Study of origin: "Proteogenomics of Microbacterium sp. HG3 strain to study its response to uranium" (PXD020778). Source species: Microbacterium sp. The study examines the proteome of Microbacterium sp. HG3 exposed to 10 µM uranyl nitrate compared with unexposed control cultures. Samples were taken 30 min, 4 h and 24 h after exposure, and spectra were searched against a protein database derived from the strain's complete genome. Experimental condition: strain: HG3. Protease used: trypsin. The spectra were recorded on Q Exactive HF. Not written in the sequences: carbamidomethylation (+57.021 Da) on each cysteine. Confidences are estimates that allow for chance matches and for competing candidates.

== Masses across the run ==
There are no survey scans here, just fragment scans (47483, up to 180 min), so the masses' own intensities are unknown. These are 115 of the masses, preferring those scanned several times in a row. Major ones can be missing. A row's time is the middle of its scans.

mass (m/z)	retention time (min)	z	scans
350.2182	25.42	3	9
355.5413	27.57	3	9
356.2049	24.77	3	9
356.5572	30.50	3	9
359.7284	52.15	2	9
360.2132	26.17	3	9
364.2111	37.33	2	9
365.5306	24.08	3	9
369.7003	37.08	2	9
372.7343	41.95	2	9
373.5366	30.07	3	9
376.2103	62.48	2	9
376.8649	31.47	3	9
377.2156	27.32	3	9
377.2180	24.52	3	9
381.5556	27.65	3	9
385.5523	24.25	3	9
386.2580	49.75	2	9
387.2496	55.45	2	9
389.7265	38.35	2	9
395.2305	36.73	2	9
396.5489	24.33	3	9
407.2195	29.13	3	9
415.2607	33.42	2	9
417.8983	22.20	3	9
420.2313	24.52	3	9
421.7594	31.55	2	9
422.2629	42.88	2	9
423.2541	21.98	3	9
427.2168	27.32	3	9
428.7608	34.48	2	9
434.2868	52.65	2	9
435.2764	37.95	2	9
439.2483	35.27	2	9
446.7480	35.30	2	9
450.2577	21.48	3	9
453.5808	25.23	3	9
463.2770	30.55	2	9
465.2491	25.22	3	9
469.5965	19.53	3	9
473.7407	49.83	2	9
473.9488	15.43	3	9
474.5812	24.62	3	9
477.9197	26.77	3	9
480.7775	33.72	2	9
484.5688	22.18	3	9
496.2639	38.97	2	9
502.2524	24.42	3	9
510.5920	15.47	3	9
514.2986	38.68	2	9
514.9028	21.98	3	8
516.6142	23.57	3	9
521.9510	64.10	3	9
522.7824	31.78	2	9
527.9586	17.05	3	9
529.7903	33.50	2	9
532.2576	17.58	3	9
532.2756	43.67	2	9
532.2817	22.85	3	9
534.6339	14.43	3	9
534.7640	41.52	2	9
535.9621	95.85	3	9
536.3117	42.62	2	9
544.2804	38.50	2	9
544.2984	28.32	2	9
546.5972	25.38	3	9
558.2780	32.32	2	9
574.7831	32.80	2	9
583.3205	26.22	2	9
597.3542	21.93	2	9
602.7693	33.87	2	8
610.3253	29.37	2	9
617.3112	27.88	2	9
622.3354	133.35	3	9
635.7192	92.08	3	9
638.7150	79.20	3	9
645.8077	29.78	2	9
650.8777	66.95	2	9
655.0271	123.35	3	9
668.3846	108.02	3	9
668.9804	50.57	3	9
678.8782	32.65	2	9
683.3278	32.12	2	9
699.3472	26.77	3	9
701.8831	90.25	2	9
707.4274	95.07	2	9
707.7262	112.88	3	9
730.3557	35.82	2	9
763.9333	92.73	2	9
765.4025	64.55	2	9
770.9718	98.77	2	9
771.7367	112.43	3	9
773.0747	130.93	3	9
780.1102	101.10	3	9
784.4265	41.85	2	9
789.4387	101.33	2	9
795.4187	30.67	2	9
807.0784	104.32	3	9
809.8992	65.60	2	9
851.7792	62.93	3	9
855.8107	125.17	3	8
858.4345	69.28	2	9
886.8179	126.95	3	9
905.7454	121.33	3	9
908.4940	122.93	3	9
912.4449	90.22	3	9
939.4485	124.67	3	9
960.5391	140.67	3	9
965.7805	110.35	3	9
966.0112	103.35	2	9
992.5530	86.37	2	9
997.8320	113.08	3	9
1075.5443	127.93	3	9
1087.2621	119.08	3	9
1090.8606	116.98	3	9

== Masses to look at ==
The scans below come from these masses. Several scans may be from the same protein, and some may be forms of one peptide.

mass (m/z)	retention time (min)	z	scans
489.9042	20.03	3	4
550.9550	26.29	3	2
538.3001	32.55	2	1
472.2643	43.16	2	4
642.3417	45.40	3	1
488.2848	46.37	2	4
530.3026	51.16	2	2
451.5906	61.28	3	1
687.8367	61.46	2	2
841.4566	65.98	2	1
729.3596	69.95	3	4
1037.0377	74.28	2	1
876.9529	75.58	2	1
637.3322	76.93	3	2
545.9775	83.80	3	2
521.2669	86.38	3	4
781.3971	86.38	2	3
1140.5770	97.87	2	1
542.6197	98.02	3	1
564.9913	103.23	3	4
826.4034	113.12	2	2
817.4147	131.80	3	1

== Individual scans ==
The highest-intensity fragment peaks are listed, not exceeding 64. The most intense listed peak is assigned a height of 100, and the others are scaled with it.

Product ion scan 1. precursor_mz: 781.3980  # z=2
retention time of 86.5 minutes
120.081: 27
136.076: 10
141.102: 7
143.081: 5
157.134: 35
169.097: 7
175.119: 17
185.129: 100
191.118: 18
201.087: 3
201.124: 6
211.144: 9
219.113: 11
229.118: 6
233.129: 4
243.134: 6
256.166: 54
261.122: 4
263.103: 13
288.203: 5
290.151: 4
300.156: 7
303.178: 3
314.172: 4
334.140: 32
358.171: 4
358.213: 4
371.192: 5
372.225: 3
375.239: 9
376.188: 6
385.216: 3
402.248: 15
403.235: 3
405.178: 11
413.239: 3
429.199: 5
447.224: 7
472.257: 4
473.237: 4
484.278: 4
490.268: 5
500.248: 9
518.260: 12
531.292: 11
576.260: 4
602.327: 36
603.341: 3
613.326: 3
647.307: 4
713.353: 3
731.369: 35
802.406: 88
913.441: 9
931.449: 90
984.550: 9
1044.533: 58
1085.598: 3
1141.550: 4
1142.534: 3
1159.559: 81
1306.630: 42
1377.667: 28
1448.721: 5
Peptide: LAAFDLEAEAENLR
Confidence in the match: 99%
Marked peaks: 185.129 b2, 931.449 y8, 802.406 y7, 1159.559 y10, 1044.533 y9, 256.166 b3, 1306.630 y11, 602.327 y5, 157.134 a2, 731.369 y6, 334.140 int(AFD), 1377.667 y12, 120.081 imm(F), 191.118 int(AF-28), 175.119 y1, 402.248 y3, 263.103 int(FD), 518.260 b5, 219.113 int(AF), 405.178 int(AAFD), 531.292 y4, 375.239 a4, 500.248 b5-18, 913.441 y8-18, 447.224 int(AFDL), 201.124 int(DL-28), 376.188 int(FDL), 243.134 int(LE), 229.118 int(DL), 143.081 int(AA), 429.199 int(DLEA), 288.203 y2, 490.268 a5, 1141.550 y10-18, 314.172 int(LEA), 290.151 int(AAF), 201.087 int(EA), 1142.534 b11-18, 713.353 y6-18, 403.235 b4

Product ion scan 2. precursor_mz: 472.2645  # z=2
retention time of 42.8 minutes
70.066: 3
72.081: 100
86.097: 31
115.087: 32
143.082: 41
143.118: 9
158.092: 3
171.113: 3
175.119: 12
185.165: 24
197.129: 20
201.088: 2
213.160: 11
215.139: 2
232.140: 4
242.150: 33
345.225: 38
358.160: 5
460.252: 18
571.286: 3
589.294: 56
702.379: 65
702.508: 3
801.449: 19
Peptide: AAVLEDLGR
Confidence in the match: 99%
Source protein: Primosomal protein (PWF71_06030, A0AAJ5VDH8, Microbacterium maritypicum)
Marked peaks: 72.081 imm(V), 702.379 y6, 589.294 y5, 143.082 b2, 345.225 y3, 242.150 b3, 115.087 a2, 86.097 imm(L/I), 185.165 int(VL-28), 801.449 y7, 460.252 y4, 175.119 y1, 213.160 int(VL), 143.118 int(AV-28), 358.160 int(LED), 232.140 y2, 171.113 int(AV), 571.286 y5-18, 158.092 y1-17

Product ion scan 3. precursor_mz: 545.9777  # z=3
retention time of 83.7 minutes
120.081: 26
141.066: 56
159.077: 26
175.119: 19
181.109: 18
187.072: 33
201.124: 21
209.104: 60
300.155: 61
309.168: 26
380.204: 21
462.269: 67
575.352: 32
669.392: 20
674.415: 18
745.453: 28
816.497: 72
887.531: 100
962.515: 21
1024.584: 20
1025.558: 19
Peptide: ADILGAAHAAAVLSSLR
Confidence in the match: 99%
Source protein: TetR/AcrR family transcriptional regulator (PWF71_09005, A0AAJ5SJE1, Microbacterium maritypicum)
Marked peaks: 887.531 y9, 816.497 y8, 462.269 y4, 300.155 b3, 209.104 int(AH), 187.072 b2, 575.352 y5, 745.453 y7, 159.077 a2, 201.124 int(LS), 962.515 b11, 1024.584 y10, 175.119 y1, 181.109 int(AH-28), 674.415 y6

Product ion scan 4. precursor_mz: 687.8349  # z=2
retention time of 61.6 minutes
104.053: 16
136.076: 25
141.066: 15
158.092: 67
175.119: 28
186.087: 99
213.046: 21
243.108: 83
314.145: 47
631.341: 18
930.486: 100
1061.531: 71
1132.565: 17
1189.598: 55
Peptide: NAGAMGLEDELVR
Confidence in the match: 99%
Source protein: TetR/AcrR family transcriptional regulator (PWF71_09005, A0AAJ5SJE1, Microbacterium maritypicum)
Marked peaks: 930.486 y8, 186.087 b2, 243.108 b3, 1061.531 y9, 158.092 a2, 1189.598 y11, 314.145 b4, 175.119 y1, 631.341 y5, 1132.565 y10, 104.053 imm(M)

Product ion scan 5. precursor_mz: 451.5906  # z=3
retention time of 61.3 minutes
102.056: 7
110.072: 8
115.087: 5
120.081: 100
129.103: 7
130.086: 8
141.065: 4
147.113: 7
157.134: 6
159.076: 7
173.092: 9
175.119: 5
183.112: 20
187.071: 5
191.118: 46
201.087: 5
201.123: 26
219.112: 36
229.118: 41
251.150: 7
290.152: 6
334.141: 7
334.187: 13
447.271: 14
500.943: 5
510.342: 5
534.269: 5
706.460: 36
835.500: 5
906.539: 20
Peptide: LDAFAEPVHILK
Confidence in the match: 99%
Source protein: Alpha-1,4-glucan:maltose-1-phosphate maltosyltransferase (glgE, A0A4Y4B2D8, Microbacterium maritypicum)
Marked peaks: 120.081 imm(F), 191.118 int(AF-28), 229.118 b2, 706.460 y6, 219.112 int(AF), 201.123 a2, 906.539 y8, 447.271 int(PVHI), 334.187 int(PVH), 173.092 int(AE-28), 130.086 y1-17, 110.072 imm(H), 159.076 int(DA-28), 102.056 imm(E), 334.141 int(DAF), 147.113 y1, 129.103 y1-18, 251.150 int(HI), 290.152 int(AFA), 201.087 int(AE), 510.342 y4, 187.071 int(DA), 835.500 y7

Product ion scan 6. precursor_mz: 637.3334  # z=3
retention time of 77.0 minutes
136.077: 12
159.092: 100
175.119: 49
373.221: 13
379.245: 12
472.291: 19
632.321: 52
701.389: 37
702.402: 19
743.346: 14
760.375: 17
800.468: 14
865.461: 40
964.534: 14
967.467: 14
Peptide: IVGHPFVDVWQCVTPR
Confidence in the match: 90%
Source protein: DUF3097 domain-containing protein (F6W70_06235, A0AAD3X494, Microbacterium maritypicum)
Marked peaks: 159.092 imm(W), 632.321 y5, 175.119 y1, 865.461 b8, 472.291 y4, 760.375 y6, 743.346 y6-17, 964.534 b9, 373.221 y3

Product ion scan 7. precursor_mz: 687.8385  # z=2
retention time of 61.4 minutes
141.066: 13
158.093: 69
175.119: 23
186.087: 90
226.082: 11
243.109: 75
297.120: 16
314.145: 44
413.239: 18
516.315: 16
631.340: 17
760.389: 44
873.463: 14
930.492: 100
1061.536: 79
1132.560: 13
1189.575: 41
The same precursor as scan 4 and at about the same time. The peaks in common include scan 4's b3, b4, y1, y5, y8, y9, y10 and y11.
Peptide: NAGAMGLEDELVR
Confidence in the match: 99%
Source protein: TetR/AcrR family transcriptional regulator (PWF71_09005, A0AAJ5SJE1, Microbacterium maritypicum)
Marked peaks: 930.492 y8, 186.087 b2, 1061.536 y9, 243.109 b3, 158.093 a2, 760.389 y6, 314.145 b4, 1189.575 y11, 175.119 y1, 631.340 y5, 297.120 b4-17, 516.315 y4, 873.463 y7, 1132.560 y10, 226.082 b3-17

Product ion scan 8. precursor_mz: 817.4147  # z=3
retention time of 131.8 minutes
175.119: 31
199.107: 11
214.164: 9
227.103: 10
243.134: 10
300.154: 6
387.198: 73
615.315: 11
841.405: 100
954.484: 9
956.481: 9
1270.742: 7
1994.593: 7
Peptide: LDQGDLELALGELEIPELDPDR
Confidence in the match: 60%
Also possible: none of these [40%]
Source protein: Primosomal protein (PWF71_06030, A0AAJ5VDH8, Microbacterium maritypicum), if the peptide is right
Marked peaks: 841.405 y7, 387.198 y3, 175.119 y1, 199.107 int(PE-28), 615.315 y5, 227.103 int(PE), 243.134 int(LE), 954.484 y8, 300.154 int(LGE)

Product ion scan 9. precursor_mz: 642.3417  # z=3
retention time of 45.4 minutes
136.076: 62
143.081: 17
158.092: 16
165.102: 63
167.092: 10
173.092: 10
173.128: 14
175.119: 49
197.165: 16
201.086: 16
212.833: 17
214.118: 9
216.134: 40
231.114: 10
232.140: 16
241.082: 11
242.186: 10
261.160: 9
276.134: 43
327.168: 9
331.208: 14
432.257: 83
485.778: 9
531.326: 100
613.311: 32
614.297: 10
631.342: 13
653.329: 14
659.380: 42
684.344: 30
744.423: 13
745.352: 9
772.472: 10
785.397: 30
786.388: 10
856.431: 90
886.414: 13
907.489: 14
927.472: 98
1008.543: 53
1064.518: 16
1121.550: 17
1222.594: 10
Peptide: KLFTVNTGHAATAYFGAR
Confidence in the match: 99%
Source protein: Mannitol-1-phosphate 5-dehydrogenase (NMQ05_06295, A0ACD4B902, Microbacterium maritypicum)
Marked peaks: 927.472 y9, 856.431 y8, 136.076 imm(Y), 175.119 y1, 613.311 y5, 684.344 y6, 785.397 y7, 1121.550 y11, 1064.518 y10, 158.092 y1-17, 242.186 b2, 1222.594 y12
Probably mixed in: FQTYLEQVQK, 2+, precursor 642.34. Ions: 276.134 b2, 631.342 y5, 653.329 b5, 744.423 y6, 907.489 y7

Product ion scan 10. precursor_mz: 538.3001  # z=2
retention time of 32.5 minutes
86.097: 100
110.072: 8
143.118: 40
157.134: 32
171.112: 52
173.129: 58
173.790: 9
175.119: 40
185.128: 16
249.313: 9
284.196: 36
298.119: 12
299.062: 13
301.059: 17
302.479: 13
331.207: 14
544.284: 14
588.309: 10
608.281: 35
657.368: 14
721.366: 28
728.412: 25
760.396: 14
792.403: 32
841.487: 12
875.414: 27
Peptide: VALAIAM[+15.9949]SGAR
Confidence in the match: 99%
Source protein: Primosomal protein (PWF71_06030, A0AAJ5VDH8, Microbacterium maritypicum)
Marked peaks: 86.097 imm(L/I), 171.112 b2, 143.118 a2, 175.119 y1, 284.196 b3, 608.281 y6, 157.134 int(AL-28), 792.403 y8, 721.366 y7, 185.128 int(AL), 657.368 y7-64, 544.284 y6-64, 841.487 y9-64

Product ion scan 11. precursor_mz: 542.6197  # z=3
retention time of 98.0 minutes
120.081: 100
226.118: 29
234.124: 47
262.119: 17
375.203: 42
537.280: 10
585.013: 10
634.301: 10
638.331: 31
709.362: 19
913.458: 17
Peptide: NFLIPQGFATAW[+3.9949]TR
Confidence in the match: 35%
Also possible: none of these [65%]
Source protein: 50S ribosomal protein L9 (rplI, A0ACD4B6M7, Microbacterium maritypicum), if the peptide is right
Marked peaks: 120.081 imm(F), 234.124 a2, 375.203 b3, 638.331 y5, 226.118 int(PQ), 709.362 y6, 913.458 y8, 262.119 b2, 537.280 y4

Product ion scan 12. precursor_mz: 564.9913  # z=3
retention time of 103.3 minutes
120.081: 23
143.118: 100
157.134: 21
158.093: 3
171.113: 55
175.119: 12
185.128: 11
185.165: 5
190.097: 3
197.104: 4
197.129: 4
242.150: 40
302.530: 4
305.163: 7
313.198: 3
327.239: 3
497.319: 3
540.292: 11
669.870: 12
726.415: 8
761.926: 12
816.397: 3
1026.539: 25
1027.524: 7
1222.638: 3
Peptide: GIALVGRPLFEAFFR
Confidence in the match: 99%
Source protein: UDP-galactopyranose mutase (MLI01_16910, A0A4Y4B591, Microbacterium maritypicum)
Marked peaks: 143.118 a2, 171.113 b2, 242.150 b3, 1026.539 y8, 120.081 imm(F), 157.134 int(IA-28), 175.119 y1, 761.926 y13^2+, 669.870 y11^2+, 540.292 y4, 185.128 int(IA), 726.415 y12^2+, 305.163 y2-17, 313.198 int(VGR), 816.397 y6, 1222.638 y10-17, 158.093 y1-17

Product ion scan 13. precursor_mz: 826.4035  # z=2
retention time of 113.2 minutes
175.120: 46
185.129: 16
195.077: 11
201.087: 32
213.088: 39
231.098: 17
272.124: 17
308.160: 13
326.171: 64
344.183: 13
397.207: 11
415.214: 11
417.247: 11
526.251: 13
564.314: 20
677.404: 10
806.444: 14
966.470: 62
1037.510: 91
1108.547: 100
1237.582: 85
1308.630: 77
Peptide: ETLAEAACELFLER
Confidence in the match: 99%
Source protein: TetR/AcrR family transcriptional regulator (PWF71_09005, A0AAJ5SJE1, Microbacterium maritypicum)
Marked peaks: 1108.547 y9, 1037.510 y8, 1237.582 y10, 1308.630 y11, 326.171 b3-18, 966.470 y7, 175.120 y1, 213.088 b2-18, 201.087 int(AE), 564.314 y4, 231.098 b2, 272.124 int(AEA), 185.129 int(LA), 806.444 y6, 344.183 b3, 526.251 b5-18, 397.207 b4-18, 417.247 y3, 415.214 b4, 677.404 y5

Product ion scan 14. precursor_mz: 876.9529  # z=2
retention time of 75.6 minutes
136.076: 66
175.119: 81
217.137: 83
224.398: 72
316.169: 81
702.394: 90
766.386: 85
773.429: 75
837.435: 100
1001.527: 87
Peptide: LMATGTIEVAPLAYM[+15.9949]R
Confidence in the match: 90%
Source protein: PhoH-like protein (F6W70_09560, A0A4Y4B337, Microbacterium maritypicum)
Marked peaks: 837.435 y7, 702.394 y6-64, 766.386 y6, 217.137 a2, 316.169 b3, 175.119 y1, 773.429 y7-64, 136.076 imm(Y)

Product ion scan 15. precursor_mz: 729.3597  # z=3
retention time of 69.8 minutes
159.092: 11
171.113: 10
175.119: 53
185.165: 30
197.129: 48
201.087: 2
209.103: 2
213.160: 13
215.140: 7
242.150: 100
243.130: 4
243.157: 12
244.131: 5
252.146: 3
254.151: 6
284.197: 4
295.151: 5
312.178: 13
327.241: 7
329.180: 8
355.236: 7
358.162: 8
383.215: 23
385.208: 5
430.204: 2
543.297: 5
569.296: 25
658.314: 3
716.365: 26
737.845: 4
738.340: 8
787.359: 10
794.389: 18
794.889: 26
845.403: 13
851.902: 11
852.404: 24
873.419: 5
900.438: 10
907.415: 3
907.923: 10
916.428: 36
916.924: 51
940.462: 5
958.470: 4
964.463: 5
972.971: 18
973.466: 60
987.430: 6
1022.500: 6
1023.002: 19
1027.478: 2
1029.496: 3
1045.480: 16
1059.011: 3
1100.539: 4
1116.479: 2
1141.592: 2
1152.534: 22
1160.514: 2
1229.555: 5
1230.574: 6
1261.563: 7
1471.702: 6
Peptide: AAVLEDLGRTDEAEFWAHR
Confidence in the match: 99%
Source protein: Primosomal protein (PWF71_06030, A0AAJ5VDH8, Microbacterium maritypicum)
Marked peaks: 242.150 b3, 175.119 y1, 185.165 int(VL-28), 716.365 y5, 794.889 y13^2+ 13C, 569.296 y4, 383.215 y3, 972.971 y16^2+, 794.389 y13^2+, 1045.480 y8, 312.178 y2, 213.160 int(VL), 845.403 y6, 851.902 y14^2+, 159.092 imm(W), 171.113 int(AV), 358.162 int(LED), 1261.563 y10, 327.241 a4, 355.236 b4, 1022.500 y17^2+, 295.151 y2-17, 737.845 y12^2+, 284.197 int(AVL), 907.415 y15-18^2+, 1141.592 b11, 209.103 int(AH), 201.087 int(EA), 1160.514 y9, 430.204 int(GRTD), 1027.478 y8-18

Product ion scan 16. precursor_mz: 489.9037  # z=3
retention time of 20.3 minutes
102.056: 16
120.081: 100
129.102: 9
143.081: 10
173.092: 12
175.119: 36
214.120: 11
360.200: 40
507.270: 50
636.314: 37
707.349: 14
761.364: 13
Peptide: FEREQAAEFANR
Confidence in the match: 90%
Source protein: PhoH-like protein (F6W70_09560, A0A4Y4B337, Microbacterium maritypicum)
Marked peaks: 120.081 imm(F), 507.270 y4, 360.200 y3, 636.314 y5, 175.119 y1, 102.056 imm(E), 707.349 y6, 761.364 b6, 143.081 int(AA)

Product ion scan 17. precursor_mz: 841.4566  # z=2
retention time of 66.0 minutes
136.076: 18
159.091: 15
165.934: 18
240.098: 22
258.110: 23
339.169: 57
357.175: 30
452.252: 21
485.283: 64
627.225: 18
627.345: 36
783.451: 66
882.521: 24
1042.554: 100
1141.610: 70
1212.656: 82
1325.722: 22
Peptide: EQVLAVCVGVAAPVNR
Confidence in the match: 99%
Marked peaks: 1042.554 y10, 1212.656 y12, 1141.610 y11, 783.451 y8, 485.283 y4, 339.169 b3-18, 357.175 b3, 882.521 y9, 258.110 b2, 240.098 b2-18, 1325.722 y13, 452.252 b4-18

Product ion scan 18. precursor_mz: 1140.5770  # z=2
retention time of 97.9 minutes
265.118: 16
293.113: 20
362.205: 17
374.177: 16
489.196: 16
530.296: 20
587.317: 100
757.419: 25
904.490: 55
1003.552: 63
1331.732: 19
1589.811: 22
Peptide: EYVDAIEENTIVFGIGPAGTGK
Confidence in the match: 90%
Source protein: PhoH-like protein (F6W70_09560, A0A4Y4B337, Microbacterium maritypicum)
Marked peaks: 587.317 y7, 1003.552 y11, 904.490 y10, 757.419 y9, 1589.811 y16, 293.113 b2, 530.296 y6, 1331.732 y14, 362.205 y4, 265.118 a2, 489.196 b4-18, 374.177 b3-18

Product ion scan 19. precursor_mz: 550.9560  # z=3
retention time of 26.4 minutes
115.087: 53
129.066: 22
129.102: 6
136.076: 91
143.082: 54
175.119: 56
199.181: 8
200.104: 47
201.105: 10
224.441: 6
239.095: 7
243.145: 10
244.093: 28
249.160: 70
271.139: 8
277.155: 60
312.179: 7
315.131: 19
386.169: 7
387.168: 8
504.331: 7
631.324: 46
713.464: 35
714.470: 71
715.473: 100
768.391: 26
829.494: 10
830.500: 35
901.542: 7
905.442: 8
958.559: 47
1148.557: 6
Peptide: IYLLGADHHGYVHR
Confidence in the match: 90%
Source protein: Arginine--tRNA ligase (argS, A0AAD3X4N5, Microbacterium maritypicum)
Marked peaks: 136.076 imm(Y), 249.160 a2, 277.155 b2, 175.119 y1, 244.093 int(GAD), 768.391 y6, 905.442 y7, 312.179 y2

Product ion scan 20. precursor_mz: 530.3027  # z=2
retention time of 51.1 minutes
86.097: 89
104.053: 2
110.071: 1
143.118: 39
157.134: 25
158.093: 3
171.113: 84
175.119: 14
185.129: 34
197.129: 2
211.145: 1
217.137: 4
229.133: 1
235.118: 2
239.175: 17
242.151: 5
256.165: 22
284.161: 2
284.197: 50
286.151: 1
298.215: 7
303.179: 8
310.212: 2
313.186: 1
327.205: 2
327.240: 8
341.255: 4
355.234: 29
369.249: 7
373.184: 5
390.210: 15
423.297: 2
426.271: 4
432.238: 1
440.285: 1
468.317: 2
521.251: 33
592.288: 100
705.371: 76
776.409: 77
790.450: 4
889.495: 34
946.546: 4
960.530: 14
Relative to scan 10, the neutral mass is about 15.99 Da lighter. Recurring here: scan 10's b2, b3 and y1. Shifted by that mass: that scan's y6 to 592.288, y7 to 705.371, y8 to 776.409.
Peptide: VALAIAMSGAR
Confidence in the match: 99%
Source protein: Primosomal protein (PWF71_06030, A0AAJ5VDH8, Microbacterium maritypicum)
Marked peaks: 592.288 y6, 86.097 imm(L/I), 171.113 b2, 776.409 y8, 705.371 y7, 284.197 b3, 143.118 a2, 185.129 int(AL), 889.495 y9, 521.251 y5, 355.234 b4, 157.134 int(AL-28), 256.165 int(ALA), 390.210 y4, 960.530 y10, 175.119 y1, 303.179 y3, 327.240 a4, 369.249 int(ALAI), 298.215 int(LAI), 373.184 y4-17, 158.093 y1-17, 468.317 b5, 104.053 imm(M), 286.151 y3-17, 229.133 y2-17

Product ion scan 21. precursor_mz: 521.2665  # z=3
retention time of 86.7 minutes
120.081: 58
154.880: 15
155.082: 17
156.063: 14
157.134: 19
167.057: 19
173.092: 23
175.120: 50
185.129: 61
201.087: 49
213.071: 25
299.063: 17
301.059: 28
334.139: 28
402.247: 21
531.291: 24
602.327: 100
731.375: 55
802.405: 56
The same neutral mass as scan 1, in a different charge state and at about the same time. Shared peaks include scan 1's b2, y1, y3, y4, y5, y6 and y7.
Peptide: LAAFDLEAEAENLR
Confidence in the match: 99%
Marked peaks: 602.327 y5, 185.129 b2, 120.081 imm(F), 802.405 y7, 731.375 y6, 175.120 y1, 201.087 int(EA), 334.139 int(AFD), 531.291 y4, 173.092 int(EA-28), 402.247 y3, 157.134 a2

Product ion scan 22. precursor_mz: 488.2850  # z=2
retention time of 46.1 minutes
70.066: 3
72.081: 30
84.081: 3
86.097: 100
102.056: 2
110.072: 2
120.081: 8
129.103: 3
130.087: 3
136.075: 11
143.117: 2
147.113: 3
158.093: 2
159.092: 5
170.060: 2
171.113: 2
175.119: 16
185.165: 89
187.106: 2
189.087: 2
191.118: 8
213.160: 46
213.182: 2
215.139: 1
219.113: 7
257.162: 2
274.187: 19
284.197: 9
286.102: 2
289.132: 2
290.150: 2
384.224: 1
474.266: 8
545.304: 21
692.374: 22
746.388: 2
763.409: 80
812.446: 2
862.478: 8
Peptide: IVAFAAEVR
Confidence in the match: 99%
Source protein: Arginine--tRNA ligase (argS, A0AAD3X4N5, Microbacterium maritypicum)
Marked peaks: 86.097 imm(L/I), 185.165 a2, 763.409 y7, 213.160 b2, 72.081 imm(V), 692.374 y6, 545.304 y5, 274.187 y2, 175.119 y1, 284.197 b3, 120.081 imm(F), 862.478 y8, 191.118 int(AF-28), 474.266 y4, 219.113 int(AF), 257.162 y2-17, 290.150 int(AFA), 746.388 y7-17, 171.113 int(VA), 143.117 int(VA-28), 102.056 imm(E), 158.093 y1-17

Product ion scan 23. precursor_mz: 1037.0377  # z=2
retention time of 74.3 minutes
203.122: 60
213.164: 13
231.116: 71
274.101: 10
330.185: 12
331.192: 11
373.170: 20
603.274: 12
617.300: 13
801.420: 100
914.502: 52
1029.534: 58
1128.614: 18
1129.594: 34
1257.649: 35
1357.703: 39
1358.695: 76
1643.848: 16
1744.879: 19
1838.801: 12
Peptide: MVVTGDITQVDLPQGSSGLR
Confidence in the match: 90%
Source protein: PhoH-like protein (F6W70_09560, A0A4Y4B337, Microbacterium maritypicum)
Marked peaks: 801.420 y8, 231.116 b2, 203.122 a2, 1029.534 y10, 914.502 y9, 1357.703 y13, 373.170 int(VTGD), 1128.614 y11, 330.185 b3, 603.274 b6, 274.101 int(TGD)

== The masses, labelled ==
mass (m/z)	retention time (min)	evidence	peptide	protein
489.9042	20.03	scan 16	FEREQAAEFANR	PhoH-like protein (A0A4Y4B337)
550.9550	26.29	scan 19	IYLLGADHHGYVHR	argS
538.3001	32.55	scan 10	VALAIAM[+15.9949]SGAR	Primosomal protein (A0AAJ5VDH8)
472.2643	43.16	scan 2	AAVLEDLGR	Primosomal protein (A0AAJ5VDH8)
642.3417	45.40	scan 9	KLFTVNTGHAATAYFGAR	Mannitol-1-phosphate 5-dehydrogenase (A0ACD4B902)
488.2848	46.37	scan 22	IVAFAAEVR	argS
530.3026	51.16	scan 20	VALAIAMSGAR	Primosomal protein (A0AAJ5VDH8)
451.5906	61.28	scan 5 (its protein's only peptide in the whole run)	LDAFAEPVHILK	glgE (rests on one peptide)
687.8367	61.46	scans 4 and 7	NAGAMGLEDELVR	TetR/AcrR family transcriptional regulator (A0AAJ5SJE1)
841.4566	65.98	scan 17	EQVLAVCVGVAAPVNR	-
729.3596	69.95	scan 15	AAVLEDLGRTDEAEFWAHR	Primosomal protein (A0AAJ5VDH8)
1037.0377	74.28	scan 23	MVVTGDITQVDLPQGSSGLR	PhoH-like protein (A0A4Y4B337)
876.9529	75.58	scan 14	LMATGTIEVAPLAYM[+15.9949]R	PhoH-like protein (A0A4Y4B337)
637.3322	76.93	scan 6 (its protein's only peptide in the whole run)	IVGHPFVDVWQCVTPR	DUF3097 domain-containing protein (A0AAD3X494) (rests on one peptide)
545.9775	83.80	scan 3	ADILGAAHAAAVLSSLR	TetR/AcrR family transcriptional regulator (A0AAJ5SJE1)
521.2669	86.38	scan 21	LAAFDLEAEAENLR	-
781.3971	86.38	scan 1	LAAFDLEAEAENLR	-
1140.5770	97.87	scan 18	EYVDAIEENTIVFGIGPAGTGK	PhoH-like protein (A0A4Y4B337)
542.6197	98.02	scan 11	NFLIPQGFATAW[+3.9949]TR (only a guess)	rplI, if the peptide is right
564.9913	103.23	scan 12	GIALVGRPLFEAFFR	UDP-galactopyranose mutase (A0A4Y4B591)
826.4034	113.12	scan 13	ETLAEAACELFLER	TetR/AcrR family transcriptional regulator (A0AAJ5SJE1)
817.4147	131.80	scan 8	LDQGDLELALGELEIPELDPDR (uncertain)	Primosomal protein (A0AAJ5VDH8), if the peptide is right

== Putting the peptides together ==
- Scans 2, 10, 15 and 20: 3 peptides of Primosomal protein (PWF71_06030, A0AAJ5VDH8, Microbacterium maritypicum). These scans cover residues 472-482 and 517-535 of its 631 residues. Scan 8 may belong here too.
- Scans 3, 4, 7 and 13: 3 peptides of TetR/AcrR family transcriptional regulator (PWF71_09005, A0AAJ5SJE1, Microbacterium maritypicum). These scans cover residues 16-29, 110-122 and 149-165 of its 194 residues.
- Scans 14, 16, 18 and 23: 4 peptides of PhoH-like protein (F6W70_09560, A0A4Y4B337, Microbacterium maritypicum). These scans cover residues 134-155, 222-237, 272-291 and 338-349 of its 370 residues.
- Scans 19 and 22: 2 peptides of Arginine--tRNA ligase (argS, A0AAD3X4N5, Microbacterium maritypicum). These scans cover residues 335-348 and 480-488 of its 554 residues.